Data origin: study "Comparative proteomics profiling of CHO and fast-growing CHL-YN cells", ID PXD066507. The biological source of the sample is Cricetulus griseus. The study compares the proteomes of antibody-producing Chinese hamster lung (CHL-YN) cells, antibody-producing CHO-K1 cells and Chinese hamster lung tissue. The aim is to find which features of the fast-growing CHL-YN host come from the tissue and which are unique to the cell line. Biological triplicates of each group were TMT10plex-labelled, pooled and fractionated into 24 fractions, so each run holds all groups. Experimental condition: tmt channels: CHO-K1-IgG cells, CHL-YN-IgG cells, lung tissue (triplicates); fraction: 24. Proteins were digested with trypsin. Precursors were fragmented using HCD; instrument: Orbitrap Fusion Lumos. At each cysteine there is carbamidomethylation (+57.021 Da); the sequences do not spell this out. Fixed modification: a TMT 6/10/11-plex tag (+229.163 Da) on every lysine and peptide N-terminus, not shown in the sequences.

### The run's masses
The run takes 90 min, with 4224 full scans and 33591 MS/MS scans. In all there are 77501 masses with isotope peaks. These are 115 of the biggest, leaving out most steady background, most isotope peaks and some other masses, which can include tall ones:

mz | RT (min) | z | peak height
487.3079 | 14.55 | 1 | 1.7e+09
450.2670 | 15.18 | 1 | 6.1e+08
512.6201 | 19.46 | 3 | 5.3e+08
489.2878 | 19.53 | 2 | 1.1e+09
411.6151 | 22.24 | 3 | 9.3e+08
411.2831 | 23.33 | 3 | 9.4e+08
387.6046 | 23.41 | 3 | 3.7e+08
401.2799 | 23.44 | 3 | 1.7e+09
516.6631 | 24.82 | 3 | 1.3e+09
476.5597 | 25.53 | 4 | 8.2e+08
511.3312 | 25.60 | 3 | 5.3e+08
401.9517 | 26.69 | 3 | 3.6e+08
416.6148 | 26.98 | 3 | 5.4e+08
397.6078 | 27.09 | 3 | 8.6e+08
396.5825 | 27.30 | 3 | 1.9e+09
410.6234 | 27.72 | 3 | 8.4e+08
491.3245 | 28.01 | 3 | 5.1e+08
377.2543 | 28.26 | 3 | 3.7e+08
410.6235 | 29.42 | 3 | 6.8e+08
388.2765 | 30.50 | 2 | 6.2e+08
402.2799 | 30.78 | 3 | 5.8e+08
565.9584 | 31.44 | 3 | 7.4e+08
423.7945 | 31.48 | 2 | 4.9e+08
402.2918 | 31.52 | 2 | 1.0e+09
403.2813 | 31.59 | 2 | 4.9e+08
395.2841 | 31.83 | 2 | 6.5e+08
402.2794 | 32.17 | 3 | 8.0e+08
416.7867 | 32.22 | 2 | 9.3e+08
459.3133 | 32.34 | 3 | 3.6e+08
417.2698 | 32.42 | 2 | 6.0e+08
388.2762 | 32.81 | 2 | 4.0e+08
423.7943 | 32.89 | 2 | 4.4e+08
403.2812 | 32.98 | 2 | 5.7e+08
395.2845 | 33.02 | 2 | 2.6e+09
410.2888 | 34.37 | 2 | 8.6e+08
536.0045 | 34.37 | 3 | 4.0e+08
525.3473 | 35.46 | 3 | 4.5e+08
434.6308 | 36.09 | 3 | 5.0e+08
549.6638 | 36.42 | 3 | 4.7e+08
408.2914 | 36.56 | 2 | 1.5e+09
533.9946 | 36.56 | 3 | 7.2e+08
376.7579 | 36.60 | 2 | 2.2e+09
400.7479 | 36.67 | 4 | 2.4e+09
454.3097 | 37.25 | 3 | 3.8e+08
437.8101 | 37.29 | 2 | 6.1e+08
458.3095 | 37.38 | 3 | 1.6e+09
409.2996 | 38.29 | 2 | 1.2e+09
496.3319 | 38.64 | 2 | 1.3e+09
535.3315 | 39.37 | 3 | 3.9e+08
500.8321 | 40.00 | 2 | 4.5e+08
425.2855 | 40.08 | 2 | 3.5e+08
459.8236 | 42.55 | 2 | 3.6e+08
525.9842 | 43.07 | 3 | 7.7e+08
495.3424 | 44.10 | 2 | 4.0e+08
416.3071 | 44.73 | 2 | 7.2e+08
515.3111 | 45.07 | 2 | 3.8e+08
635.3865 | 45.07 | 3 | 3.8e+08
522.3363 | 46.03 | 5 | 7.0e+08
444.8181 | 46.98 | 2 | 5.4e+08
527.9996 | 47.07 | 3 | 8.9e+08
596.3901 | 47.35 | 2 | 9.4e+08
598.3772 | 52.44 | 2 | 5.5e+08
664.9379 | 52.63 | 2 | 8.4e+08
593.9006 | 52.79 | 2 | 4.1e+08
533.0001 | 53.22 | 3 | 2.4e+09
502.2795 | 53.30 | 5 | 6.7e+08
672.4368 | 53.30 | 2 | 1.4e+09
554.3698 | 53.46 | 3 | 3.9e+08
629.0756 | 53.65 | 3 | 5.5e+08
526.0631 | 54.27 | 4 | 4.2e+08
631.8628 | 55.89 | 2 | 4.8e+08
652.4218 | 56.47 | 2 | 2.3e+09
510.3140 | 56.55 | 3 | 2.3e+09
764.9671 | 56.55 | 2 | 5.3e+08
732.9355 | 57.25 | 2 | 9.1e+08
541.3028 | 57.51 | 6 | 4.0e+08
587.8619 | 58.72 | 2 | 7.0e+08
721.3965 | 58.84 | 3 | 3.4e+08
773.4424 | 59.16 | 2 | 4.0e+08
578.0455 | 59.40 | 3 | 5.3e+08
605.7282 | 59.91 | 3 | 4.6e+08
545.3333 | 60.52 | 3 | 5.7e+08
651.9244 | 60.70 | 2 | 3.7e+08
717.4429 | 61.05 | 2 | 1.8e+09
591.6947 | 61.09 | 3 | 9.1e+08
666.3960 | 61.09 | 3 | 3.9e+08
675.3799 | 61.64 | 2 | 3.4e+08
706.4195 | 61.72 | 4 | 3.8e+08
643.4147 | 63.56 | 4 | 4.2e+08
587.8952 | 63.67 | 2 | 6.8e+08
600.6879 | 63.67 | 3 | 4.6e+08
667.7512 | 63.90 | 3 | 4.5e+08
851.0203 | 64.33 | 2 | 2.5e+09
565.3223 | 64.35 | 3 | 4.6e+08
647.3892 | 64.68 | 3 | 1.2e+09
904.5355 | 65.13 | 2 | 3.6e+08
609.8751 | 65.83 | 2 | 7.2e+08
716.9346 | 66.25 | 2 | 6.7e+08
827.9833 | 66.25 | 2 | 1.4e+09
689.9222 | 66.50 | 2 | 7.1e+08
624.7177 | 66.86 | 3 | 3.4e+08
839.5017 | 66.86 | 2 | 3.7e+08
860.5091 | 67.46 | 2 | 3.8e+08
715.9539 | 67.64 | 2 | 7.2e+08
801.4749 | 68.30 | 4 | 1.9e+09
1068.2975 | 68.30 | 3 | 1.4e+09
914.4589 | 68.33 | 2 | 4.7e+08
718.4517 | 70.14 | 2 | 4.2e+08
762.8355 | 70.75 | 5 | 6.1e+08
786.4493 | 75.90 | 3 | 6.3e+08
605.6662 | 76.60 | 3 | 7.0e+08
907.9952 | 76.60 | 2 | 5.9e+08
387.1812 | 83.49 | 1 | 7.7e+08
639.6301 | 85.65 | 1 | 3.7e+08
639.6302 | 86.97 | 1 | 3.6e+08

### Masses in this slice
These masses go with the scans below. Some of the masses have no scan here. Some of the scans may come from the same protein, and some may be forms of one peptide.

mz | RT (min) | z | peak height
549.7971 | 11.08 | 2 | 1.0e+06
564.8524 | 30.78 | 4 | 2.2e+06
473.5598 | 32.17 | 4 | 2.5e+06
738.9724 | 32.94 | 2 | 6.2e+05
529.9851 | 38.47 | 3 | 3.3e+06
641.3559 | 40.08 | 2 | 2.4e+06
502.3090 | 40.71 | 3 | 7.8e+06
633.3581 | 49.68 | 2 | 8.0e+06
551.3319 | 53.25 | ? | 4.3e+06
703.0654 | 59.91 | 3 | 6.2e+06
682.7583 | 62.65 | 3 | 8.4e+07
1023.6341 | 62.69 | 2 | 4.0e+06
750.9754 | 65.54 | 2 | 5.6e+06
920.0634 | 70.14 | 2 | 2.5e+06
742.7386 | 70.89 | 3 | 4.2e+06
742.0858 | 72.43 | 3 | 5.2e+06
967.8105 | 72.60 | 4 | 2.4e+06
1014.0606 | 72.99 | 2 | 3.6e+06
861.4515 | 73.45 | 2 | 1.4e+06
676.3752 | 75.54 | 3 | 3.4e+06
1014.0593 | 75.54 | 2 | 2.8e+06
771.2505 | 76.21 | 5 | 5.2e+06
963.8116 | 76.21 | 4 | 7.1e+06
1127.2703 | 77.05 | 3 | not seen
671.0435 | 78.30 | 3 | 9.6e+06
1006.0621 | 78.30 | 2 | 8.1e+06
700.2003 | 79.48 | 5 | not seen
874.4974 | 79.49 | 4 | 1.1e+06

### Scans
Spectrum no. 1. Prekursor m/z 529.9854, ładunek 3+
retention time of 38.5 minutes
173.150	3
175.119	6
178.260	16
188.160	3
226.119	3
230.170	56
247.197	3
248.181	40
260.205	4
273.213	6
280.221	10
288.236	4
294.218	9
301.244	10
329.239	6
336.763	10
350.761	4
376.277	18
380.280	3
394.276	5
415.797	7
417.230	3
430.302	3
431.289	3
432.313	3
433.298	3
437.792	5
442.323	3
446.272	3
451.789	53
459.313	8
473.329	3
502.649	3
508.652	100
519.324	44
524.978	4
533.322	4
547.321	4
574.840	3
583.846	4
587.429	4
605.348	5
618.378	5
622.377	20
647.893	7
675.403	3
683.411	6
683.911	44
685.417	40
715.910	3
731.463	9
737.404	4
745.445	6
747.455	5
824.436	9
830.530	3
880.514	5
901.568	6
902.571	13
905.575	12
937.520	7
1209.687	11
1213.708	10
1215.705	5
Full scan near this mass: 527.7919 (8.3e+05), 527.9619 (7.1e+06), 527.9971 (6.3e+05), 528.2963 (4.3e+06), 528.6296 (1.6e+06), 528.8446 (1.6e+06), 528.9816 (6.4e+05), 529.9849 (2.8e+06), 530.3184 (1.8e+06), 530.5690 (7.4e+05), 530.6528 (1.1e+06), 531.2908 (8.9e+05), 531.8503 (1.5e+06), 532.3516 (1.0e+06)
Peak identities:
* 376.277 = y1 +K
* 587.429 = b1 +K
* 294.218 = b1^2
* 350.761 = b2^2 +I
* 394.276 = b3^2 +S
* 902.571 = b4 +D
* 451.789 = b4^2
* 533.322 = b5^2 +Y
* 459.313 = y2-64
* 622.377 = y3-64
* 737.404 = y4-64
* 824.436 = y5-64
* 937.520 = y6-64
* 508.652 = precursor-64^3
* 230.170 = whole tag
Proposed peptides: {"KISDYM[Oxidation]K": "90%"}
Source protein: glutathione transferase (H671_1g2858, A0A061IPJ5)

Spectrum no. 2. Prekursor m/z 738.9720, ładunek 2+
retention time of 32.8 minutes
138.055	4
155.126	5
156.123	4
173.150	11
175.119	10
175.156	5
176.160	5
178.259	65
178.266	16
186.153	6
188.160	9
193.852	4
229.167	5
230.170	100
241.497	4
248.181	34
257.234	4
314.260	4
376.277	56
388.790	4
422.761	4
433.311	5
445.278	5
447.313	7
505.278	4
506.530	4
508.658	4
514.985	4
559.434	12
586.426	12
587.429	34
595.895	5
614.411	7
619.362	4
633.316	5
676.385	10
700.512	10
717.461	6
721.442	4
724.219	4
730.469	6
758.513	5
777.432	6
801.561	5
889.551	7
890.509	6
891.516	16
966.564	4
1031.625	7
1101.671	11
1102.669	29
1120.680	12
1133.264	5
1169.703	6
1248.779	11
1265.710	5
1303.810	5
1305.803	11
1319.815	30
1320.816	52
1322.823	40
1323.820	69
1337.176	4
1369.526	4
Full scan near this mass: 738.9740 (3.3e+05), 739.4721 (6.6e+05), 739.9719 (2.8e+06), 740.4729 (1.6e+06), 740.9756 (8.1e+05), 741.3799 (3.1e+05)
Peak identities:
* 376.277 = y1 +K
* 619.362 = y4 +GAD
* 676.385 = y5 +G
* 777.432 = y6 +T
* 890.509 = y7 +L
* 587.429 = b1 +K
* 700.512 = b2 +L
* 801.561 = b3 +T
* 1101.671 = b7
* 559.434 = a1
* 230.170 = whole tag
Proposed peptides: {"KLTGGADK": "98%"}
Source protein: Nuclear protein localization protein 4 homolog (H671_7g18341, A0A061I0F3)

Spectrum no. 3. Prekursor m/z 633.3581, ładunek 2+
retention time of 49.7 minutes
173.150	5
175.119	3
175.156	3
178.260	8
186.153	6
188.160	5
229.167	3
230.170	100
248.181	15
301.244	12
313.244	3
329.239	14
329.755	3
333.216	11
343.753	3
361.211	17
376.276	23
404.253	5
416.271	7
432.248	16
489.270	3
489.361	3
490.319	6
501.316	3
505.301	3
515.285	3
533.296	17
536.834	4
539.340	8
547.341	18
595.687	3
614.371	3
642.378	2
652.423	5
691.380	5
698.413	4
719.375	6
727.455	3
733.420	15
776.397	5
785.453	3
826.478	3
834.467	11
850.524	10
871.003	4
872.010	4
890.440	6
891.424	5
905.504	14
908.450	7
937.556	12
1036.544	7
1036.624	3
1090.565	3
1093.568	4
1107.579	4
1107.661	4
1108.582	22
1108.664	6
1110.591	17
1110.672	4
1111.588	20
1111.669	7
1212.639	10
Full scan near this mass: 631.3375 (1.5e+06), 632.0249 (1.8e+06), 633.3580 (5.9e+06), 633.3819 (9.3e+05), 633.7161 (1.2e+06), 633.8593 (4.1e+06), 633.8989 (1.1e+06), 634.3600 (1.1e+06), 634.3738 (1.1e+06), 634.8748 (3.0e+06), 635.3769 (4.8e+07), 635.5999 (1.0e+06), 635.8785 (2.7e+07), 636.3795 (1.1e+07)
Peak identities:
* 376.276 = y1 +K
* 490.319 = y2 +N
* 547.341 = y3 +G
* 733.420 = y4 +W
* 834.467 = y5 +T
* 905.504 = y6 +A
* 361.211 = b1 +M
* 432.248 = b2 +A
* 533.296 = b3 +T
* 719.375 = b4 +W
* 776.397 = b5 +G
* 890.440 = b6 +N
* 515.285 = b3-18
* 333.216 = a1
* 404.253 = a2
* 505.301 = a3
* 691.380 = a4
* 230.170 = whole tag
Proposed peptides: {"MATWGNK": "99%"}
Source protein: glutathione transferase (H671_1g2858, A0A061IPJ5)

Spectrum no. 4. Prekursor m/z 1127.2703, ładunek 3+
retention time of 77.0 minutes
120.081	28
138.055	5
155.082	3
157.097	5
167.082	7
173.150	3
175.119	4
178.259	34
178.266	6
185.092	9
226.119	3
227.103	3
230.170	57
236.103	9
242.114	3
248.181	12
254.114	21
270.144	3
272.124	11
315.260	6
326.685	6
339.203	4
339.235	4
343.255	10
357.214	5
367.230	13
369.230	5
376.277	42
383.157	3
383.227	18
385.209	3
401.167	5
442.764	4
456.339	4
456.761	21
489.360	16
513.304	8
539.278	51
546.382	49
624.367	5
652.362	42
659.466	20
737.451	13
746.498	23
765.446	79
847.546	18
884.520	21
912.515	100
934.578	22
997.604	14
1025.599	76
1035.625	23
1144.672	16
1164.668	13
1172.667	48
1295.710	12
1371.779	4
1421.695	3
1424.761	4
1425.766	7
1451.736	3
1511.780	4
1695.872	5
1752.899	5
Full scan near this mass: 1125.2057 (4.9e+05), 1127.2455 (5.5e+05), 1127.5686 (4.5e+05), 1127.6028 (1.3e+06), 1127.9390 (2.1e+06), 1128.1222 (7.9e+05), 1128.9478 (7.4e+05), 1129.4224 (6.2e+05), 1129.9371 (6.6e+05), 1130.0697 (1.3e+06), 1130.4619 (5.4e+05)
Peak identities:
* 376.277 = y1 +K
* 489.360 = y2 +L
* 546.382 = y3 +G
* 659.466 = y4 +L
* 746.498 = y5 +S
* 847.546 = y6 +T
* 934.578 = y7 +S
* 1035.625 = y8 +T
* 1164.668 = y9 +E
* 1295.710 = y10 +M
* 1424.761 = y11 +E
* 1511.780 = y12 +S
* 1695.872 = y14 +PS
* 1752.899 = y15 +G
* 367.230 = b1 +H
* 539.278 = b3 +GD
* 270.144 = b3^2
* 652.362 = b4 +L
* 326.685 = b4^2
* 765.446 = b5 +L
* 383.227 = b5^2
* 912.515 = b6 +F
* 456.761 = b6^2
* 1025.599 = b7 +L
* 513.304 = b7^2
* 1172.667 = b8 +F
* 1425.766 = b11-18
* 339.235 = a1
* 624.367 = a4
* 737.451 = a5
* 884.520 = a6
* 997.604 = a7
* 1144.672 = a8
* 155.082 = GP internal
* 157.097 = PS-28 internal
* 167.082 = PS-18 internal
* 185.092 = PS internal
* 226.119 = AGP internal
* 242.114 = GPS internal
* 254.114 = PSS-18 internal
* 272.124 = PSS internal
* 339.203 = LAGP internal
* 385.209 = PSSL internal
* 401.167 = PSSE internal
* 120.081 = imm(F)
* 230.170 = whole tag
Proposed peptides: {"HGDLLFLFPSSLAGPSSEMETSTSLGLK": "99%"}
Source protein: Nuclear protein localization protein 4 homolog (H671_7g18341, A0A061I0F3)

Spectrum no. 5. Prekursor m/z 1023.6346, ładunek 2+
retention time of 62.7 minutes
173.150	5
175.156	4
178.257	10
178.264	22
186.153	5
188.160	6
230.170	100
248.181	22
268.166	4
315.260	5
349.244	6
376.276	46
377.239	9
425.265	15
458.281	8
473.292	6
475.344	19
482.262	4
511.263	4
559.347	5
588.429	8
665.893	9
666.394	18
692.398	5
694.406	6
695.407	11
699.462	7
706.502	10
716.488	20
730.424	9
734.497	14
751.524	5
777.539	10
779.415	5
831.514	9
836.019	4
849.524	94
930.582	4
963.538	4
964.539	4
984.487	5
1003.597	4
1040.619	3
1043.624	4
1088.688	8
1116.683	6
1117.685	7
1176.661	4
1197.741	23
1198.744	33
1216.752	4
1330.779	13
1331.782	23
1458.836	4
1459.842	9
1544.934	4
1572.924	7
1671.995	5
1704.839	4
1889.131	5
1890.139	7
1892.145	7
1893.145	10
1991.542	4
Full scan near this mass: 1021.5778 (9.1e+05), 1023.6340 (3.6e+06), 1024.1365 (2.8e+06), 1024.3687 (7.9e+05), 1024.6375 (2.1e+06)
Peak identities:
* 376.276 = y1 +K
* 475.344 = y2 +V
* 588.429 = y3 +L
* 716.488 = y4 +Q
* 831.514 = y5 +D
* 930.582 = y6 +V
* 1197.741 = y9 +PGL
* 377.239 = b1 +F
* 734.497 = b2 +K
* 849.524 = b3 +D
* 1003.597 = b5 +PG
* 1116.683 = b6 +L
* 1330.779 = b8 +VD
* 665.893 = b8^2
* 1458.836 = b9 +Q
* 699.462 = y4-17
* 349.244 = a1
* 706.502 = a2
* 1088.688 = a6
* 268.166 = PGL internal
* 473.292 = KD internal
* 482.262 = PGLVD internal
* 230.170 = whole tag
* 1117.685 = b6+i
* 1198.744 = y9+i
Proposed peptides: {"FKDPGLVDQLVK": "99%"}
Source protein: Serine--tRNA ligase, cytoplasmic (SARS1, P26636)

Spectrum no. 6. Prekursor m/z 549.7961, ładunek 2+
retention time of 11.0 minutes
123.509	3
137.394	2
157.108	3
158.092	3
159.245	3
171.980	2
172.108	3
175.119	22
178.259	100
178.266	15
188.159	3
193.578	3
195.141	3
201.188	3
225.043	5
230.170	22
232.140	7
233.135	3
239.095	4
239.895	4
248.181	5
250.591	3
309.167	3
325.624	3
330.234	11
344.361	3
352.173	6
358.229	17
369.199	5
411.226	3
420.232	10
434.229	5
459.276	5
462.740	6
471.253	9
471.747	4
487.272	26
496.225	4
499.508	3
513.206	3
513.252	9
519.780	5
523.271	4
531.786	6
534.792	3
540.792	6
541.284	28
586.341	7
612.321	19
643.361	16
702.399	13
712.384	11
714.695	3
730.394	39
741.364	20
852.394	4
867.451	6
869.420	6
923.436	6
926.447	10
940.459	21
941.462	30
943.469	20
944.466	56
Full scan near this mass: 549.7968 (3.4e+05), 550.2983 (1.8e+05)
Peak identities:
* 175.119 = y1 +R
* 232.140 = y2 +G
* 369.199 = y3 +H
* 513.252 = y5 +GS
* 612.321 = y6 +V
* 741.364 = y7 +E
* 358.229 = b1 +Q
* 487.272 = b2 +E
* 586.341 = b3 +V
* 643.361 = b4 +G
* 730.394 = b5 +S
* 867.451 = b6 +H
* 434.229 = b6^2
* 462.740 = b7^2 +G
* 157.108 = y1-18
* 158.092 = y1-17
* 352.173 = y3-17
* 496.225 = y5-17
* 712.384 = b5-18
* 330.234 = a1
* 459.276 = a2
* 702.399 = a5
* 540.792 = precursor-18^2
* 541.284 = precursor-17^2
* 230.170 = whole tag
Proposed peptides: {"QEVGSHGR": "99%"}
Source protein: Serine--tRNA ligase, cytoplasmic (SARS1, P26636)

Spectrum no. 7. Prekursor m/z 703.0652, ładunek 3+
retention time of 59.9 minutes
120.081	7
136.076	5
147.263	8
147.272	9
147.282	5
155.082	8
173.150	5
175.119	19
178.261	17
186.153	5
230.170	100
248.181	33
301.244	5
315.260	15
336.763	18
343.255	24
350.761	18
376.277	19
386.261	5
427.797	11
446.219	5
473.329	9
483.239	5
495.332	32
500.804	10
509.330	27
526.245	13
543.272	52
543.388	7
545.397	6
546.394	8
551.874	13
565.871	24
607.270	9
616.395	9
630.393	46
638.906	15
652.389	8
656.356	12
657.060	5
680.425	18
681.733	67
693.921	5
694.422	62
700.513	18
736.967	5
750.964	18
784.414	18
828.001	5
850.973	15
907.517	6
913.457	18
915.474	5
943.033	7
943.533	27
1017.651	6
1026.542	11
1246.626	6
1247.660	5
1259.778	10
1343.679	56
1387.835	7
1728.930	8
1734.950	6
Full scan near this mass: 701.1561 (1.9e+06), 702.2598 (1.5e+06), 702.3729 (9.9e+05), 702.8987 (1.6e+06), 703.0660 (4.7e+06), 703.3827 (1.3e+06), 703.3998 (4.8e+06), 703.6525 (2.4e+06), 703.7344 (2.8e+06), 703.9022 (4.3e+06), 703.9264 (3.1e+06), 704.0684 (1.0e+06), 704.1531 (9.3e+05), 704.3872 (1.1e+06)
Peak identities:
* 175.119 = y1 +R
* 607.270 = y5
* 343.255 = b1 +L
* 700.513 = b2 +K
* 350.761 = b2^2
* 427.797 = b4^2 +PG
* 1017.651 = b5 +Y
* 509.330 = b5^2
* 565.871 = b6^2 +L
* 1259.778 = b7 +E
* 630.393 = b7^2
* 1387.835 = b8 +Q
* 694.422 = b8^2
* 750.964 = b9^2 +L
* 828.001 = b11^2 +PG
* 446.219 = y4-64
* 543.272 = y5-64
* 656.356 = y6-64
* 784.414 = y7-64
* 913.457 = y8-64
* 1026.542 = y9-64
* 1246.626 = y11-64
* 1343.679 = y12-64
* 315.260 = a1
* 681.733 = precursor-64^3
* 136.076 = imm(Y)
* 230.170 = whole tag
Proposed peptides: {"LKPGYLEQLPGM[Oxidation]MR": "50%", "LKPGYLEQLPGMM[Oxidation]R": "50%"}
Source protein: glutathione transferase (H671_1g2858, A0A061IPJ5)

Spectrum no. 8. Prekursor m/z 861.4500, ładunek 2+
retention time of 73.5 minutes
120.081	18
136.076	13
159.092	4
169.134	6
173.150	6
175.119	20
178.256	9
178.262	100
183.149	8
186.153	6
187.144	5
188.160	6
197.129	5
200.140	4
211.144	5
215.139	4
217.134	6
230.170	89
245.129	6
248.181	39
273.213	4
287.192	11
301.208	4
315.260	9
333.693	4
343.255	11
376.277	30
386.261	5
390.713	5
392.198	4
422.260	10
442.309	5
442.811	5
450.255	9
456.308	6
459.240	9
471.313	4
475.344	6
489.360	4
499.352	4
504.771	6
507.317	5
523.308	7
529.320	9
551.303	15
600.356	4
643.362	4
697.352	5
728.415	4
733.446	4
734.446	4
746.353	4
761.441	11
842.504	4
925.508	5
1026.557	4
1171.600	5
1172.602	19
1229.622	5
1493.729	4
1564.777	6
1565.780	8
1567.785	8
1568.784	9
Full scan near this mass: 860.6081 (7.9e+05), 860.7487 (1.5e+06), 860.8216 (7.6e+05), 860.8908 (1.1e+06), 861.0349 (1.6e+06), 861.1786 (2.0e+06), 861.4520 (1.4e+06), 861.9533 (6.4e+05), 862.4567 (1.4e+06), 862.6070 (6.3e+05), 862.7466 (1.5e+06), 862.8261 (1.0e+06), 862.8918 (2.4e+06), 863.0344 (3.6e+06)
Peak identities:
* 175.119 = y1 +R
* 697.352 = y5
* 1171.600 = y9
* 287.192 = b1 +G
* 450.255 = b2 +Y
* 551.303 = b3 +T
* 761.441 = b5 +PI
* 422.260 = a2
* 523.308 = a3
* 733.446 = a5
* 120.081 = imm(F)
* 136.076 = imm(Y)
* 230.170 = whole tag
Proposed peptides: {"GYTPIYTPFFMR": "98%"}
Source protein: Serine--tRNA ligase, cytoplasmic (SARS1, P26636)

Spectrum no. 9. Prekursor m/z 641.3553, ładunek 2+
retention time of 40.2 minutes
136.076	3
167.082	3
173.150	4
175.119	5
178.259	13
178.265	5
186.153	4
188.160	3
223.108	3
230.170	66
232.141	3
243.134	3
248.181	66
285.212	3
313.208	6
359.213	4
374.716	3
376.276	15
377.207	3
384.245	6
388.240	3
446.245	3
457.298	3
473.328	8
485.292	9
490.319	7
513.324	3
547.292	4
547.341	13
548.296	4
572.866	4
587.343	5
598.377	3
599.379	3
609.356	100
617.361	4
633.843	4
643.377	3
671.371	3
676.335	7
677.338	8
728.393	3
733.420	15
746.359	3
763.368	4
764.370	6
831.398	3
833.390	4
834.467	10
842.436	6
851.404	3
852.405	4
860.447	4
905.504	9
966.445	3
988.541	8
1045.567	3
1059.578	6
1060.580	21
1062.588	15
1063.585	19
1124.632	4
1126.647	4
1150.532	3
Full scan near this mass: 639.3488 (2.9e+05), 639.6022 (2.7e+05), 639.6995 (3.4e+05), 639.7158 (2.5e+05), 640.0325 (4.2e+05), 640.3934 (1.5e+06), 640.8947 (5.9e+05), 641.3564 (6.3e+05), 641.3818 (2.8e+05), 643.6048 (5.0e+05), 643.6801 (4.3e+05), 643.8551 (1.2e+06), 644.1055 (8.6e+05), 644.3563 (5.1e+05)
Compared with scan 3, this peptide measures about 15.99 Da heavier. The peaks in common include scan 3's y1, y2, y3, y4, y5 and y6. Shifted by that mass: that scan's b1 to 377.207.
Peak identities:
* 376.276 = y1 +K
* 490.319 = y2 +N
* 547.341 = y3 +G
* 733.420 = y4 +W
* 834.467 = y5 +T
* 905.504 = y6 +A
* 377.207 = b1 +M[Oxidation]
* 384.245 = b2-64
* 485.292 = b3-64
* 671.371 = b4-64
* 728.393 = b5-64
* 842.436 = b6-64
* 609.356 = precursor-64^2
* 230.170 = whole tag
Proposed peptides: {"M[Oxidation]ATWGNK": "90%"}
Source protein: glutathione transferase (H671_1g2858, A0A061IPJ5)

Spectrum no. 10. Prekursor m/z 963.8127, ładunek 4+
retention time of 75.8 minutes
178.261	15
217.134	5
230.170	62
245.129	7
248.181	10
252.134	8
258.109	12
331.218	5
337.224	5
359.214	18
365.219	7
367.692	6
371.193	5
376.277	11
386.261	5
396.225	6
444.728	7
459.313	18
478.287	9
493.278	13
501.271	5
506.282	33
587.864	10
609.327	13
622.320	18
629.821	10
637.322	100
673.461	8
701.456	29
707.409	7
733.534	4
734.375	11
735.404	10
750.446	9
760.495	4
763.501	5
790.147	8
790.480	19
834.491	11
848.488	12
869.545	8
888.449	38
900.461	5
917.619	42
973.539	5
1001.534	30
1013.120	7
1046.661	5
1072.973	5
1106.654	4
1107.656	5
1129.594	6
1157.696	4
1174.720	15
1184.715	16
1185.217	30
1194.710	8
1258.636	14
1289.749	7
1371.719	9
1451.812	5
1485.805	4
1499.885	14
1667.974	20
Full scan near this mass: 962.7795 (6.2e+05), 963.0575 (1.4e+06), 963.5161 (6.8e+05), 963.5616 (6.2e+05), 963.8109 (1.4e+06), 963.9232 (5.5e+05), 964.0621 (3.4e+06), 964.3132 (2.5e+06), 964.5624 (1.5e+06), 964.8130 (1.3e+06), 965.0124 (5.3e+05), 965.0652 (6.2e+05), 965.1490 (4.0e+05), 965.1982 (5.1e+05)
Peak identities:
* 376.277 = y1 +K
* 733.534 = y2 +K
* 917.619 = y4 +PS
* 459.313 = y4^2
* 1046.661 = y5 +E
* 1174.720 = y6 +Q
* 587.864 = y6^2
* 1289.749 = y7 +D
* 1499.885 = y9 +PI
* 750.446 = y9^2
* 1667.974 = y11 +PA
* 834.491 = y11^2
* 1013.120 = y12^2 +K
* 1184.715 = y15^2 +PFV
* 790.147 = y15^3
* 359.214 = b1 +E
* 506.282 = b2 +F
* 637.322 = b3 +M
* 734.375 = b4 +P
* 888.449 = b6 +PG
* 1001.534 = b7 +L
* 1129.594 = b8 +Q
* 1258.636 = b9 +E
* 1371.719 = b10 +L
* 1157.696 = y6-17
* 331.218 = a1
* 478.287 = a2
* 609.327 = a3
* 973.539 = a7
* 217.134 = PF-28 internal
* 245.129 = PF internal
* 252.134 = PPG internal
* 258.109 = QE internal
* 365.219 = PPGL internal
* 371.193 = LQE internal
* 396.225 = PGLQ internal
* 493.278 = PPGLQ internal
* 622.320 = PPGLQE internal
* 701.456 = PFVK internal
* 869.545 = PFVKPA internal
* 230.170 = whole tag
* 790.480 = y15^3+i
* 1185.217 = y15^2+i
Proposed peptides: {"EFMPPGLQELIPFVKPAPIDQEPSKK": "99%"}
Source protein: Serine--tRNA ligase, cytoplasmic (SARS1, P26636)

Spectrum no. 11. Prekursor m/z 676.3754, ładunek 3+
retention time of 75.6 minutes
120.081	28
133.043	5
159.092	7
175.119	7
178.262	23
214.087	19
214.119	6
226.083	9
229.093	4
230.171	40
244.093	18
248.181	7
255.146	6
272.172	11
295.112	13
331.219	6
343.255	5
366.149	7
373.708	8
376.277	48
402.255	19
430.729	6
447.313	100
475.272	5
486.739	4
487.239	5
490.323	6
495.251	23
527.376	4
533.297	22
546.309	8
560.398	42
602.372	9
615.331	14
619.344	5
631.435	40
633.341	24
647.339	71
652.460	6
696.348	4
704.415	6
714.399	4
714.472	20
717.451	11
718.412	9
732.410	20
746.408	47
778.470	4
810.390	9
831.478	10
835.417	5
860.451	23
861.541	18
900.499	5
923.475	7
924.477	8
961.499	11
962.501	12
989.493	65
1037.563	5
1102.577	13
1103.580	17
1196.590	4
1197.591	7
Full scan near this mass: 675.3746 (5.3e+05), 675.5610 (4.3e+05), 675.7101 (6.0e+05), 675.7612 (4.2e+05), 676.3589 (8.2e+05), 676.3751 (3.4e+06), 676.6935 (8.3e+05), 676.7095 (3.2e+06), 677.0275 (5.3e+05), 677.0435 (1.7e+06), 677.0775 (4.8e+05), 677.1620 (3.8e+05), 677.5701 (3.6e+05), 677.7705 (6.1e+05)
Peak identities:
* 376.277 = y1 +K
* 447.313 = y2 +A
* 560.398 = y3 +I
* 631.435 = y4 +A
* 778.470 = y5 +M[Oxidation]
* 331.219 = b1 +T
* 402.255 = b2 +A
* 533.297 = b3 +M
* 647.339 = b4 +N
* 746.408 = b5 +V
* 860.451 = b6 +N
* 989.493 = b7 +E
* 1102.577 = b8 +I
* 714.472 = y5-64
* 861.541 = y6-64
* 619.344 = a4
* 718.412 = a5
* 961.499 = a7
* 214.119 = NV internal
* 226.083 = NE-18 internal
* 244.093 = NE internal
* 295.112 = FM[Oxidation] internal
* 366.149 = FM[Oxidation]A internal
* 120.081 = imm(F)
* 230.171 = whole tag
* 962.501 = a7+i
* 1103.580 = b8+i
Proposed peptides: {"TAMNVNEIFM[Oxidation]AIAK": "99%"}
Source protein: small monomeric GTPase (Rab5c, G3HLW5)

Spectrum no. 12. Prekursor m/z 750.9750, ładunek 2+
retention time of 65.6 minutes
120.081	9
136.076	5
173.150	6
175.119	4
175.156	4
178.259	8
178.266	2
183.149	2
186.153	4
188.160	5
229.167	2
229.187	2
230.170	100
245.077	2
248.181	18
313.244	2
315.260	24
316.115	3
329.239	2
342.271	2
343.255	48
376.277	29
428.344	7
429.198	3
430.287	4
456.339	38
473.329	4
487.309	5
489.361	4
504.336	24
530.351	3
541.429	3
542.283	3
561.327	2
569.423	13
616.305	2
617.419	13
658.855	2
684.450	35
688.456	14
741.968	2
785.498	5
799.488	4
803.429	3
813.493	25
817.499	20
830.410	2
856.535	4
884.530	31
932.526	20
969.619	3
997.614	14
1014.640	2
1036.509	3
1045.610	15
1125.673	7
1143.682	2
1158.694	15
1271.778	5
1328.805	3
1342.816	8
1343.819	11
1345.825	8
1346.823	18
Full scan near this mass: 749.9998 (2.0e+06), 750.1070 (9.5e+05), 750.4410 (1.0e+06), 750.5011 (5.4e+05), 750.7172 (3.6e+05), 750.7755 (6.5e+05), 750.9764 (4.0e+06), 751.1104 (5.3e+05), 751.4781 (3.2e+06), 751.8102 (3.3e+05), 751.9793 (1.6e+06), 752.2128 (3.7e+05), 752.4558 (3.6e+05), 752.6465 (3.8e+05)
Peak identities:
* 376.277 = y1 +K
* 504.336 = y2 +Q
* 617.419 = y3 +I
* 688.456 = y4 +A
* 817.499 = y5 +E
* 932.526 = y6 +D
* 1045.610 = y7 +I
* 1158.694 = y8 +L
* 343.255 = b1 +L
* 456.339 = b2 +L
* 569.423 = b3 +I
* 684.450 = b4 +D
* 813.493 = b5 +E
* 884.530 = b6 +A
* 997.614 = b7 +I
* 1125.673 = b8 +Q
* 487.309 = y2-17
* 799.488 = y5-18
* 315.260 = a1
* 428.344 = a2
* 541.429 = a3
* 785.498 = a5
* 856.535 = a6
* 969.619 = a7
* 741.968 = precursor-18^2
* 245.077 = DE internal
* 316.115 = DEA internal
* 429.198 = IDEA internal
* 230.170 = whole tag
Proposed peptides: {"LLIDEAIQK": "99%"}
Source protein: Serine--tRNA ligase, cytoplasmic (SARS1, P26636)

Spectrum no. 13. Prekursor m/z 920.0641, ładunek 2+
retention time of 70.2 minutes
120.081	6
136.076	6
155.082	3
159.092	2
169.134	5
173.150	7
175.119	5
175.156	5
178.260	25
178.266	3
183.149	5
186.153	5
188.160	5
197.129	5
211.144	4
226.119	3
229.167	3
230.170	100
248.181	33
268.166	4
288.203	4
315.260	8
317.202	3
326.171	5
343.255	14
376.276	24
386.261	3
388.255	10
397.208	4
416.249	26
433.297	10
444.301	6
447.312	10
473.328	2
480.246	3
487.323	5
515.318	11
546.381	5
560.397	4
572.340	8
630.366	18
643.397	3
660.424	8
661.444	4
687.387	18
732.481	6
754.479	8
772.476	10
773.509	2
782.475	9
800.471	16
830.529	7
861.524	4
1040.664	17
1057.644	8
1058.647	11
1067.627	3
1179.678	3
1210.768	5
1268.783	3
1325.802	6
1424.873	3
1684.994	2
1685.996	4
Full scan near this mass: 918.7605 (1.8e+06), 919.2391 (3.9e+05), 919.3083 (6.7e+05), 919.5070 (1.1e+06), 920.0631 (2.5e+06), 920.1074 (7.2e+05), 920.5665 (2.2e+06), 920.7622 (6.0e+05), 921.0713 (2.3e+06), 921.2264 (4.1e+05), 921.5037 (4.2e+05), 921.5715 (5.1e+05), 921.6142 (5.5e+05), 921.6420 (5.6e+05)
Peak identities:
* 376.276 = y1 +K
* 447.312 = y2 +A
* 560.397 = y3 +L
* 661.444 = y4 +T
* 732.481 = y5 +A
* 861.524 = y6 +E
* 1057.644 = y8 +PV
* 416.249 = b1 +W
* 515.318 = b2 +V
* 572.340 = b3 +G
* 782.475 = b5 +PL
* 388.255 = a1
* 487.323 = a2
* 754.479 = a5
* 268.166 = GPL internal
* 326.171 = PVE internal
* 397.208 = PVEA internal
* 159.092 = imm(W)
* 230.170 = whole tag
* 1058.647 = y8+i
Proposed peptides: {"WVGPLPVEATLAK": "99%"}
Source protein: Peptidylprolyl isomerase domain and WD repeat-containing protein 1 (H671_2g5683, A0A061IJQ1)

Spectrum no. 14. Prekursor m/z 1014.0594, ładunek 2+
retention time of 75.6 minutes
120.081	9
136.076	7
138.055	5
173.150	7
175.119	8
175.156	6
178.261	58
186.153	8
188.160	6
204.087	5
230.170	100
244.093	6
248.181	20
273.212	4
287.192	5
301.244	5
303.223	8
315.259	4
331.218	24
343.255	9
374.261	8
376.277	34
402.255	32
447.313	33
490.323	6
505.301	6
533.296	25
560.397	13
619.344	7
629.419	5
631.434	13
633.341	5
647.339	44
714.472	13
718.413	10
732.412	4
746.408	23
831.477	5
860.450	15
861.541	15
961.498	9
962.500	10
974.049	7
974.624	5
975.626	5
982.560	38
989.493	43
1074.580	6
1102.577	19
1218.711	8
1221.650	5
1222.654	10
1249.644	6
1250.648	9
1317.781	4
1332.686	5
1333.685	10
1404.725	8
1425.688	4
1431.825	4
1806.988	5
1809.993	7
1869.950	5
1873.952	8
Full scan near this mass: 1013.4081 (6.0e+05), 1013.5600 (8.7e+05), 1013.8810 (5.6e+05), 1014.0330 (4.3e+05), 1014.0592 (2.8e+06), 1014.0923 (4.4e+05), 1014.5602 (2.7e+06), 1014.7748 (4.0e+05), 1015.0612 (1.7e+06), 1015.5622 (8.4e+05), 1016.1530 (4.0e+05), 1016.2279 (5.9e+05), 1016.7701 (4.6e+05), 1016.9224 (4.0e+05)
The same neutral mass as scan 11, in a different charge state and at about the same time. Recurring here: scan 11's b5, b6, b7, b8, y1, y2, y3 and y4.
Peak identities:
* 376.277 = y1 +K
* 447.313 = y2 +A
* 560.397 = y3 +I
* 631.434 = y4 +A
* 331.218 = b1 +T
* 402.255 = b2 +A
* 533.296 = b3 +M
* 647.339 = b4 +N
* 746.408 = b5 +V
* 860.450 = b6 +N
* 989.493 = b7 +E
* 1102.577 = b8 +I
* 1249.644 = b9 +F
* 714.472 = y5-64
* 861.541 = y6-64
* 974.624 = y7-64
* 1332.686 = b10-64
* 303.223 = a1
* 374.261 = a2
* 505.301 = a3
* 619.344 = a4
* 718.413 = a5
* 961.498 = a7
* 1074.580 = a8
* 1221.650 = a9
* 244.093 = NE internal
* 120.081 = imm(F)
* 230.170 = whole tag
* 962.500 = a7+i
* 975.626 = y7-64+i
Proposed peptides: {"TAMNVNEIFM[Oxidation]AIAK": "99%"}
Source protein: small monomeric GTPase (Rab5c, G3HLW5)

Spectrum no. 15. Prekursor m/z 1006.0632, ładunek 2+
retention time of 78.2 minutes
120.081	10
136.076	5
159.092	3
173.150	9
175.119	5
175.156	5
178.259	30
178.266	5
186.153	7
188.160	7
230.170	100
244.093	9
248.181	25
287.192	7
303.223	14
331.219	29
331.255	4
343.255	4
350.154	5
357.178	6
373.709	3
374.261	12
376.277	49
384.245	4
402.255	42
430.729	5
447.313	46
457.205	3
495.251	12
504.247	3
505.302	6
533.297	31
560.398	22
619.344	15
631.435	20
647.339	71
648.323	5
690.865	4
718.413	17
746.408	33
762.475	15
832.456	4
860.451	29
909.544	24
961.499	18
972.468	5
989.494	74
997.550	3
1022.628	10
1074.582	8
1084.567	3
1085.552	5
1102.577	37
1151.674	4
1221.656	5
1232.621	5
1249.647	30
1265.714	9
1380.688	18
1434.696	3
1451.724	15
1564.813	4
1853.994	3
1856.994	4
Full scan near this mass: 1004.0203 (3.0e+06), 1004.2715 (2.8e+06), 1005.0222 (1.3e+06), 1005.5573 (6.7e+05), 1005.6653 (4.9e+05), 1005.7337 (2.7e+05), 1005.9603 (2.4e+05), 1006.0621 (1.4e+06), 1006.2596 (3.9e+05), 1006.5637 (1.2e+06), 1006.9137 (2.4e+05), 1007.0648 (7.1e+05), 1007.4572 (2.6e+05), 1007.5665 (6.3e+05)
Relative to scan 14, the neutral mass is about 15.99 Da lighter. The peaks in common include scan 14's b6, b7, b8, b9, y1, y2, y3 and y4.
Peak identities:
* 376.277 = y1 +K
* 447.313 = y2 +A
* 560.398 = y3 +I
* 631.435 = y4 +A
* 762.475 = y5 +M
* 909.544 = y6 +F
* 1022.628 = y7 +I
* 1151.674 = y8 +E
* 1265.714 = y9 +N
* 331.219 = b1 +T
* 402.255 = b2 +A
* 533.297 = b3 +M
* 647.339 = b4 +N
* 746.408 = b5 +V
* 860.451 = b6 +N
* 989.494 = b7 +E
* 1102.577 = b8 +I
* 1249.647 = b9 +F
* 1380.688 = b10 +M
* 1451.724 = b11 +A
* 1564.813 = b12 +I
* 384.245 = b2-18
* 972.468 = b7-17
* 1084.567 = b8-18
* 1085.552 = b8-17
* 1232.621 = b9-17
* 1434.696 = b11-17
* 303.223 = a1
* 374.261 = a2
* 505.302 = a3
* 619.344 = a4
* 718.413 = a5
* 832.456 = a6
* 961.499 = a7
* 1074.582 = a8
* 1221.656 = a9
* 997.550 = precursor-17^2
* 244.093 = NE internal
* 350.154 = FMA internal
* 357.178 = NEI internal
* 457.205 = NVNE internal
* 504.247 = NEIF internal
* 120.081 = imm(F)
* 230.170 = whole tag
Proposed peptides: {"TAMNVNEIFMAIAK": "99%"}
Source protein: small monomeric GTPase (Rab5c, G3HLW5)

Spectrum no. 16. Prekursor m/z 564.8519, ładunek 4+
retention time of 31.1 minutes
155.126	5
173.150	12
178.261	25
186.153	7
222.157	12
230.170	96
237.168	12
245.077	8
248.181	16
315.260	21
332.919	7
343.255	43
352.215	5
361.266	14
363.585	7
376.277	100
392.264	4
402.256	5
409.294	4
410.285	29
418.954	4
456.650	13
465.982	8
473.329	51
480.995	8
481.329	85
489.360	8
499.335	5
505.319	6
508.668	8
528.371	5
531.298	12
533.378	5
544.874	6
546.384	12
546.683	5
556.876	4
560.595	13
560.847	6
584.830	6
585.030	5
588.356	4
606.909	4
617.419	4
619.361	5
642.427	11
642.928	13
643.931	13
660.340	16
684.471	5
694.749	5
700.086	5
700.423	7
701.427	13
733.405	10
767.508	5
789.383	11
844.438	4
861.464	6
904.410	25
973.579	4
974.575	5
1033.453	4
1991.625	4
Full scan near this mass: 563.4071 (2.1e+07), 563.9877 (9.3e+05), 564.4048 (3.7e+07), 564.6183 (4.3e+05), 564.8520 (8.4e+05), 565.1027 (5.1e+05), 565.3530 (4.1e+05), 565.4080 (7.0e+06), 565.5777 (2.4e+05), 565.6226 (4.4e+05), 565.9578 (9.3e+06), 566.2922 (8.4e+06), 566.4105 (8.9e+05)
Peak identities:
* 376.277 = y1 +K
* 505.319 = y2 +E
* 619.361 = y3 +N
* 733.405 = y4 +N
* 861.464 = y5 +Q
* 584.830 = y8^2 +PPL
* 544.874 = b4^2
* 363.585 = b4^3
* 465.982 = b7^3 +PPL
* 508.668 = b8^3 +Q
* 546.683 = b9^3 +N
* 844.438 = y5-17
* 560.595 = precursor-17^4
* 230.170 = whole tag
* 560.847 = precursor-17^4+i
Proposed peptides: {"KSGKPPLQNNEK": "99%"}
Source protein: ATP-binding cassette sub-family D member 3 (Abcd3, A0A8C2MV85)

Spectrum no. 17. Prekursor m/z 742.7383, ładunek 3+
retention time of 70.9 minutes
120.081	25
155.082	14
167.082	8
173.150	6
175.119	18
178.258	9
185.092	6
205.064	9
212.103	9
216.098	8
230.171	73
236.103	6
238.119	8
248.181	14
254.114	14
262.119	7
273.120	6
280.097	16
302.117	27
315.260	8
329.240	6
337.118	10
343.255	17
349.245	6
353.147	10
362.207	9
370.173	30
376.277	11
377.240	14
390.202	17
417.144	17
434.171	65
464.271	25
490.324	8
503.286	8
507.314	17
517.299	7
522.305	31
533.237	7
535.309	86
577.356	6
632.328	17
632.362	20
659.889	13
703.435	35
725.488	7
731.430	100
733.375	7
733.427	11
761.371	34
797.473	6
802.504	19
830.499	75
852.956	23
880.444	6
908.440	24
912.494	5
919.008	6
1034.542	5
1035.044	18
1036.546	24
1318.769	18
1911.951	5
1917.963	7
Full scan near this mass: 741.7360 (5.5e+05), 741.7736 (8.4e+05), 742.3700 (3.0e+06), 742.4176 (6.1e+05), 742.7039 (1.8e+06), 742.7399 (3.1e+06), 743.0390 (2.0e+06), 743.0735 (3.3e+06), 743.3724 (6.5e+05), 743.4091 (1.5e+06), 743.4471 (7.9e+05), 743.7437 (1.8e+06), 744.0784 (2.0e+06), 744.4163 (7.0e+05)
Peak identities:
* 175.119 = y1 +R
* 522.305 = y4 +FIS
* 1318.769 = y9
* 659.889 = y9^2
* 733.427 = y10^2 +F
* 919.008 = y13^2 +LEE
* 390.202 = b1 +C
* 503.286 = b2 +L
* 632.328 = b3 +E
* 761.371 = b4 +E
* 908.440 = b5 +F
* 852.956 = b10^2
* 362.207 = a1
* 733.375 = a4
* 880.444 = a5
* 797.473 = PNLKD internal
* 120.081 = imm(F)
* 230.171 = whole tag
Proposed peptides: {"CLEEFPNLKDFISR": "99%"}
Source protein: glutathione transferase (H671_1g2858, A0A061IPJ5)
Probably mixed in: FSAPVVPSSFNFGGPAPGM[Oxidation]N, 3+, precursor 742.37. Ions: y2 280.097, y3 337.118, y4 434.171, b2 464.271, b3 535.309, b4 632.362, b5 731.430, b6 830.499

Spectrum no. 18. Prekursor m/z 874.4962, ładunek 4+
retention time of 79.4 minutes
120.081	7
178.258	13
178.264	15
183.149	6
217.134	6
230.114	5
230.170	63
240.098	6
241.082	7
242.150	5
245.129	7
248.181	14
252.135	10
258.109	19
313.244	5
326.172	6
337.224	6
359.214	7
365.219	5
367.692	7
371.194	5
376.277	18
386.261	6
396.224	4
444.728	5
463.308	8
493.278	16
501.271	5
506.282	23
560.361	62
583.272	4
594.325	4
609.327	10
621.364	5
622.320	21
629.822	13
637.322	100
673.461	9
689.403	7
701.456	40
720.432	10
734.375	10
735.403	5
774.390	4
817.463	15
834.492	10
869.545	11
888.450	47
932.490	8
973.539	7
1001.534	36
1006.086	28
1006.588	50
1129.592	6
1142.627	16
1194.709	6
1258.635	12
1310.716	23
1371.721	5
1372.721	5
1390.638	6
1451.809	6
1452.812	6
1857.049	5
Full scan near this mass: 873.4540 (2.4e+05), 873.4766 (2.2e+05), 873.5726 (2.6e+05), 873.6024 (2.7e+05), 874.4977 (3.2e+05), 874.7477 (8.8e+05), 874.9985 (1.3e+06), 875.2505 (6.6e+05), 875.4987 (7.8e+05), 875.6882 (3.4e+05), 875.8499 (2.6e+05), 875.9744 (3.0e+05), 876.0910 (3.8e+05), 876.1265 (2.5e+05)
Relative to scan 10, this peptide measures about 357.27 Da lighter. Recurring here: that scan's b3, b4, b6, b7, b8, b9, b10 and y1. Shifted by that mass: scan 10's y4 to 560.361 (y3 here), y5 to 689.403 (y4 here), y6 to 817.463 (y5 here), y7 to 932.490 (y6 here), y9 to 1142.627 (y8 here).
Peak identities:
* 376.277 = y1 +K
* 463.308 = y2 +S
* 560.361 = y3 +P
* 689.403 = y4 +E
* 817.463 = y5 +Q
* 932.490 = y6 +D
* 1142.627 = y8 +PI
* 1310.716 = y10 +PA
* 834.492 = y11^2 +K
* 1006.086 = y14^2 +PFV
* 359.214 = b1 +E
* 506.282 = b2 +F
* 637.322 = b3 +M
* 734.375 = b4 +P
* 888.450 = b6 +PG
* 1001.534 = b7 +L
* 1129.592 = b8 +Q
* 1258.635 = b9 +E
* 1371.721 = b10 +L
* 609.327 = a3
* 973.539 = a7
* 217.134 = PF-28 internal
* 230.114 = QE-28 internal
* 240.098 = QE-18 internal
* 242.150 = LQ internal
* 245.129 = PF internal
* 252.135 = PPG internal
* 258.109 = QE internal
* 326.172 = PID internal
* 365.219 = PPGL internal
* 371.194 = LQE internal
* 396.224 = PGLQ internal
* 493.278 = PPGLQ internal
* 583.272 = PIDQE internal
* 622.320 = PPGLQE internal
* 701.456 = PFVK internal
* 869.545 = PFVKPA internal
* 120.081 = imm(F)
* 230.170 = whole tag
* 1006.588 = y14^2+i
* 1372.721 = b10+i
Proposed peptides: {"EFMPPGLQELIPFVKPAPIDQEPSK": "99%"}
Source protein: Serine--tRNA ligase, cytoplasmic (SARS1, P26636)

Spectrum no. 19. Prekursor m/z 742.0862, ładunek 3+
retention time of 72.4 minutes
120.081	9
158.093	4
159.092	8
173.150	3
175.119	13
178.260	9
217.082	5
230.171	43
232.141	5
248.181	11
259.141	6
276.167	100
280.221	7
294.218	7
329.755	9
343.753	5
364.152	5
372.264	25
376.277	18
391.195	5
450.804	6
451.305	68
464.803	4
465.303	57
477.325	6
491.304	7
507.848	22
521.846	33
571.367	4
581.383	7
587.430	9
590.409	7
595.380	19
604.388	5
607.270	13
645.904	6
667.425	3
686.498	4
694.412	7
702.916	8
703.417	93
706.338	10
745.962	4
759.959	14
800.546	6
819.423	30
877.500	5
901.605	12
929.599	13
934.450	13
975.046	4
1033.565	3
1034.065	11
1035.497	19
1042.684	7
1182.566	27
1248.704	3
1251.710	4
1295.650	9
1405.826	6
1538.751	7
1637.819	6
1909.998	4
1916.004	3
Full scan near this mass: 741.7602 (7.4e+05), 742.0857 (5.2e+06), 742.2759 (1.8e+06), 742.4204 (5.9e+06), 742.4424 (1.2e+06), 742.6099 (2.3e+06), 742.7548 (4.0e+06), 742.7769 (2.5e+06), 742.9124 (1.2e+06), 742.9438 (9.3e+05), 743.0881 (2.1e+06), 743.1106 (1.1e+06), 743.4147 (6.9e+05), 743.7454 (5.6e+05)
Peak identities:
* 175.119 = y1 +R
* 276.167 = y2 +T
* 391.195 = y3 +D
* 607.270 = y5 +SE
* 706.338 = y6 +V
* 819.423 = y7 +L
* 934.450 = y8 +D
* 1035.497 = y9 +T
* 1182.566 = y10 +F
* 1295.650 = y11 +I
* 1538.751 = y13 +GW
* 1637.819 = y14 +V
* 587.430 = b1 +K
* 294.218 = b1^2
* 686.498 = b2 +V
* 343.753 = b2^2
* 372.264 = b3^2 +G
* 929.599 = b4 +W
* 465.303 = b4^2
* 1042.684 = b5 +I
* 521.846 = b5^2
* 595.380 = b6^2 +F
* 645.904 = b7^2 +T
* 1405.826 = b8 +D
* 703.417 = b8^2
* 759.959 = b9^2 +L
* 975.046 = b13^2
* 158.093 = y1-17
* 259.141 = y2-17
* 694.412 = b8-18^2
* 901.605 = a4
* 217.082 = TD internal
* 364.152 = FTD internal
* 120.081 = imm(F)
* 159.092 = imm(W)
* 230.171 = whole tag
Proposed peptides: {"KVGWIFTDLVSEDTR": "99%"}
Source protein: Nuclear protein localization protein 4 homolog (H671_7g18341, A0A061I0F3)

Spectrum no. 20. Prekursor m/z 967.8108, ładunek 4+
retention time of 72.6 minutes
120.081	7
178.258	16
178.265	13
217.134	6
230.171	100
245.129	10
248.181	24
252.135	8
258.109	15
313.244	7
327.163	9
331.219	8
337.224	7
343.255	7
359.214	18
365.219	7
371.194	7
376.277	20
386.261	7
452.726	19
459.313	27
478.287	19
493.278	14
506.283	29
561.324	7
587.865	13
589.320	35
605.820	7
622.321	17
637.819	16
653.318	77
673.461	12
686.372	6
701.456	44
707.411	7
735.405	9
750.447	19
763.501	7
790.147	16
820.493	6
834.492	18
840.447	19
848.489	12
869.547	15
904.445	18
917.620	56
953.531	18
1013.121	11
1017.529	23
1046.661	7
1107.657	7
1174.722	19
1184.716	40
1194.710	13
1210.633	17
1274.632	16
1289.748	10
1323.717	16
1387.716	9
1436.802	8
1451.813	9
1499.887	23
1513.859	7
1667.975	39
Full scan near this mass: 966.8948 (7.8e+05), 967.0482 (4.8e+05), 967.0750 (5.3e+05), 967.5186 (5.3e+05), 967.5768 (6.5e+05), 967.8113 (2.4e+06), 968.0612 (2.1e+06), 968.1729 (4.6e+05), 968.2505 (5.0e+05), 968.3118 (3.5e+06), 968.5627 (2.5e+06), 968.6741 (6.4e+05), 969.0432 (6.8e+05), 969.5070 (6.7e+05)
Compared with scan 10, the neutral mass is about 15.99 Da heavier. Recurring here: scan 10's y7, y9, y9^2, y11, y11^2, y12^2, y15^2 and y15^3. Shifted by that mass: scan 10's b3 to 653.318, b6 to 904.445, b7 to 1017.529, b9 to 1274.632, b10 to 1387.716.
Peak identities:
* 376.277 = y1 +K
* 917.620 = y4 +PSK
* 459.313 = y4^2
* 1046.661 = y5 +E
* 1174.722 = y6 +Q
* 587.865 = y6^2
* 1289.748 = y7 +D
* 1499.887 = y9 +PI
* 750.447 = y9^2
* 1667.975 = y11 +PA
* 834.492 = y11^2
* 1013.121 = y12^2 +K
* 1184.716 = y15^2 +PFV
* 790.147 = y15^3
* 359.214 = b1 +E
* 506.283 = b2 +F
* 653.318 = b3 +M[Oxidation]
* 904.445 = b6 +PPG
* 1017.529 = b7 +L
* 1274.632 = b9 +QE
* 1387.716 = b10 +L
* 589.320 = b3-64
* 686.372 = b4-64
* 840.447 = b6-64
* 953.531 = b7-64
* 1210.633 = b9-64
* 1323.717 = b10-64
* 1436.802 = b11-64
* 331.219 = a1
* 478.287 = a2
* 217.134 = PF-28 internal
* 245.129 = PF internal
* 252.135 = PPG internal
* 258.109 = QE internal
* 365.219 = PPGL internal
* 371.194 = LQE internal
* 493.278 = PPGLQ internal
* 622.321 = PPGLQE internal
* 701.456 = PFVK internal
* 869.547 = PFVKPA internal
* 120.081 = imm(F)
* 230.171 = whole tag
Proposed peptides: {"EFM[Oxidation]PPGLQELIPFVKPAPIDQEPSKK": "99%"}
Source protein: Serine--tRNA ligase, cytoplasmic (SARS1, P26636)

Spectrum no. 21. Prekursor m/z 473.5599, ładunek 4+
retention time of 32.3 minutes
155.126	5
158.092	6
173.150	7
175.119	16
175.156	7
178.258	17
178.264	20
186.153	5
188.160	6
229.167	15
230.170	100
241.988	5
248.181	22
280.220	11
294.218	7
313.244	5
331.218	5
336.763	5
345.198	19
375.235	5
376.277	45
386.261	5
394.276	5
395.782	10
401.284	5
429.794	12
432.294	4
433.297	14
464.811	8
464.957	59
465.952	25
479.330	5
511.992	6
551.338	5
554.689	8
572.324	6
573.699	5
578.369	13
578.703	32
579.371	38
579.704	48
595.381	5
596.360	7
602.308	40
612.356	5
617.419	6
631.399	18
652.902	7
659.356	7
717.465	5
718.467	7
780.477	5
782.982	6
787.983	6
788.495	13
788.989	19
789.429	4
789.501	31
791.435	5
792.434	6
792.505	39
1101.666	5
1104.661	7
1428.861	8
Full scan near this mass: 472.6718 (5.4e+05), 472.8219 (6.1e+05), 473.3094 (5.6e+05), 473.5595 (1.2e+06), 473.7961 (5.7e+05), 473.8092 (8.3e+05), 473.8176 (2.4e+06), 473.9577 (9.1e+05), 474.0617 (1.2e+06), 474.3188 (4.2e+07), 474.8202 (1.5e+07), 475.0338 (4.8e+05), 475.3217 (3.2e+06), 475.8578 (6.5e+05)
Peak identities:
* 376.277 = y1 +K
* 433.297 = y2 +G
* 395.782 = y3^2 +K
* 596.360 = y8^2
* 652.902 = y9^2 +L
* 294.218 = b1^2 +K
* 401.284 = b3^2 +LT
* 429.794 = b4^2 +G
* 1101.666 = b7 +GAD
* 551.338 = b7^2
* 230.170 = whole tag
Proposed peptides: {"KLTGGADKGK": "90%"}
Source protein: Nuclear protein localization protein 4 homolog (H671_7g18341, A0A061I0F3)

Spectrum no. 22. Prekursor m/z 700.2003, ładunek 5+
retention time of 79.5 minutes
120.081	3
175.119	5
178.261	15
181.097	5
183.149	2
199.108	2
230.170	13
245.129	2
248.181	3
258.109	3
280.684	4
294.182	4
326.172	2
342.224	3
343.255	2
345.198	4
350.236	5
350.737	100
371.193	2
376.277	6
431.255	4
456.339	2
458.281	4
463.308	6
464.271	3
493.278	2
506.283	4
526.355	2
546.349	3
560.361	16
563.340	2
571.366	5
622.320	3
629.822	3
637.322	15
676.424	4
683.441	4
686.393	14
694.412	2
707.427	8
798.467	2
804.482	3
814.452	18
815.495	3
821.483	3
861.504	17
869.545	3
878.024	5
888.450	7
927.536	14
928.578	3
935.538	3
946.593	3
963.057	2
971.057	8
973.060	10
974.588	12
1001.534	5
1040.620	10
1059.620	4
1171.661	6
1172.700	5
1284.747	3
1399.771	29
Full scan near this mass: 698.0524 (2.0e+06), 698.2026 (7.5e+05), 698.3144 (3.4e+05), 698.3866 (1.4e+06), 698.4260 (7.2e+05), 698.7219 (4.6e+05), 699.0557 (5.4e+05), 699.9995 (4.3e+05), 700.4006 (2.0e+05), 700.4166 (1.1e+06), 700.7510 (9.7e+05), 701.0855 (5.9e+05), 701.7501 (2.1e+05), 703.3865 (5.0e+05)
Peak identities:
* 376.277 = y1 +K
* 463.308 = y2 +S
* 560.361 = y3 +P
* 280.684 = y3^2
* 506.283 = b2 +EF
* 637.322 = b3 +M
* 888.450 = b6 +PPG
* 1001.534 = b7 +L
* 120.081 = imm(F)
* 230.170 = whole tag
Proposed peptides: {"EFMPPGLQELIPFVKPAPIDQEPSK with an M+2 precursor": "90%"}
Source protein: Serine--tRNA ligase, cytoplasmic (SARS1, P26636)

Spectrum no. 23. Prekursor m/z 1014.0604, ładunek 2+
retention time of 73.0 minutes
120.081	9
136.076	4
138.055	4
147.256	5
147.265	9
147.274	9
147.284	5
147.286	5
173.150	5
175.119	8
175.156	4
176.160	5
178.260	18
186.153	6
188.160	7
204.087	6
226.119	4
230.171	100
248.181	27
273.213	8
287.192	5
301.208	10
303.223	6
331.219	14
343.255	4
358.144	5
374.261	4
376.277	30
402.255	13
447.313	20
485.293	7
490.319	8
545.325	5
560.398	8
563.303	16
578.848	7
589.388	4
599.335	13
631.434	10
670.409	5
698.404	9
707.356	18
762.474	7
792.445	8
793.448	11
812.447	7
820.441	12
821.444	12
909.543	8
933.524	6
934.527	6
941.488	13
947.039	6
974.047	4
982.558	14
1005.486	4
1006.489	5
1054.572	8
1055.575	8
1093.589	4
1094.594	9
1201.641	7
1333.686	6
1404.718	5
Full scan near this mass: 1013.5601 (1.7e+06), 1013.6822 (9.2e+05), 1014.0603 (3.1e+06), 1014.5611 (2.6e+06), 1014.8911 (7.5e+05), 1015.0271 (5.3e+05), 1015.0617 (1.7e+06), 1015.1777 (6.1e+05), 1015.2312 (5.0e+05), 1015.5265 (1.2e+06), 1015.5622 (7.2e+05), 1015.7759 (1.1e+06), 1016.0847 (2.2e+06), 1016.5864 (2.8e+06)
The same neutral mass as scan 11, in a different charge state, but 3 min earlier. A modification may sit on another residue here, which would move the fragments between the two sites. The peaks in common include scan 11's b1, b2, y1, y2, y3 and y4.
Peak identities:
* 376.277 = y1 +K
* 447.313 = y2 +A
* 560.398 = y3 +I
* 631.434 = y4 +A
* 762.474 = y5 +M
* 909.543 = y6 +F
* 331.219 = b1 +T
* 402.255 = b2 +A
* 1005.486 = b7
* 485.293 = b3-64
* 599.335 = b4-64
* 698.404 = b5-64
* 812.447 = b6-64
* 941.488 = b7-64
* 1054.572 = b8-64
* 1201.641 = b9-64
* 303.223 = a1
* 374.261 = a2
* 120.081 = imm(F)
* 230.171 = whole tag
* 1006.489 = b7+i
* 1055.575 = b8-64+i
Proposed peptides: {"TAM[Oxidation]NVNEIFMAIAK": "99%"}
Source protein: small monomeric GTPase (Rab5c, G3HLW5)
Probably mixed in: AFDSGIIPMEFVNK, 2+, precursor 1013.56. Ions: y2 490.319, b3 563.303, y3 589.388, b5 707.356, b6 820.441, b7 933.524, y7 1093.589

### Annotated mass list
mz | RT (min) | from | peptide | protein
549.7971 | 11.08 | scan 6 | QEVGSHGR | SARS1
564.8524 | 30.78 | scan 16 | KSGKPPLQNNEK | Abcd3
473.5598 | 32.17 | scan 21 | KLTGGADKGK | Nuclear protein localization protein 4 homolog (A0A061I0F3)
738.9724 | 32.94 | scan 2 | KLTGGADK | Nuclear protein localization protein 4 homolog (A0A061I0F3)
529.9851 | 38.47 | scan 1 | KISDYM[Oxidation]K | glutathione transferase (A0A061IPJ5)
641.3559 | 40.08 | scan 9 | M[Oxidation]ATWGNK | glutathione transferase (A0A061IPJ5)
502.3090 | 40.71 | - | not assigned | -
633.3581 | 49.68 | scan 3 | MATWGNK | glutathione transferase (A0A061IPJ5)
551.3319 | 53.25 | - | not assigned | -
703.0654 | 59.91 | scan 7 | LKPGYLEQLPGM[Oxidation]MR (site uncertain) | glutathione transferase (A0A061IPJ5)
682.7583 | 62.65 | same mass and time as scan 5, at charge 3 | FKDPGLVDQLVK | SARS1
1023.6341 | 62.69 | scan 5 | FKDPGLVDQLVK | SARS1
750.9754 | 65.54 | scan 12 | LLIDEAIQK | SARS1
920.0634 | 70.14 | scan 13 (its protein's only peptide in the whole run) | WVGPLPVEATLAK | Peptidylprolyl isomerase domain and WD repeat-containing protein 1 (A0A061IJQ1) (rests on one peptide)
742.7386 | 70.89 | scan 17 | CLEEFPNLKDFISR | glutathione transferase (A0A061IPJ5)
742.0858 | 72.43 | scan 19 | KVGWIFTDLVSEDTR | Nuclear protein localization protein 4 homolog (A0A061I0F3)
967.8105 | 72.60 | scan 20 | EFM[Oxidation]PPGLQELIPFVKPAPIDQEPSKK | SARS1
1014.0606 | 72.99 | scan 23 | TAM[Oxidation]NVNEIFMAIAK | Rab5c
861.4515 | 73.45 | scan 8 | GYTPIYTPFFMR | SARS1
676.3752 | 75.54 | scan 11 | TAMNVNEIFM[Oxidation]AIAK | Rab5c
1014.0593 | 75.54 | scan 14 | TAMNVNEIFM[Oxidation]AIAK | Rab5c
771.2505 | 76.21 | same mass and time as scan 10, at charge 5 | EFMPPGLQELIPFVKPAPIDQEPSKK | SARS1
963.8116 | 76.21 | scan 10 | EFMPPGLQELIPFVKPAPIDQEPSKK | SARS1
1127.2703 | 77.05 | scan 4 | HGDLLFLFPSSLAGPSSEMETSTSLGLK | Nuclear protein localization protein 4 homolog (A0A061I0F3)
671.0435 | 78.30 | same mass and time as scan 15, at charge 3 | TAMNVNEIFMAIAK | Rab5c
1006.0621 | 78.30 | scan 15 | TAMNVNEIFMAIAK | Rab5c
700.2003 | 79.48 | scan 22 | EFMPPGLQELIPFVKPAPIDQEPSK with an M+2 precursor | SARS1
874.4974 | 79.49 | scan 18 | EFMPPGLQELIPFVKPAPIDQEPSK | SARS1

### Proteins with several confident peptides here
- Scans 1, 3, 7, 9 and 17: 4 peptides of glutathione transferase (H671_1g2858, A0A061IPJ5). These scans cover residues 382-395, 433-446, 452-458 and 471-477 of its 707 residues.
- Scans 2, 4, 19 and 21: 4 peptides of Nuclear protein localization protein 4 homolog (H671_7g18341, A0A061I0F3). These scans cover residues 78-105, 177-186 and 314-328 of its 615 residues.
- Scans 5, 6, 8, 10, 12, 18, 20 and 22: 6 peptides of Serine--tRNA ligase, cytoplasmic (SARS1, P26636). These scans cover residues 27-38, 108-116, 219-230, 303-310 and 458-483 of its 512 residues.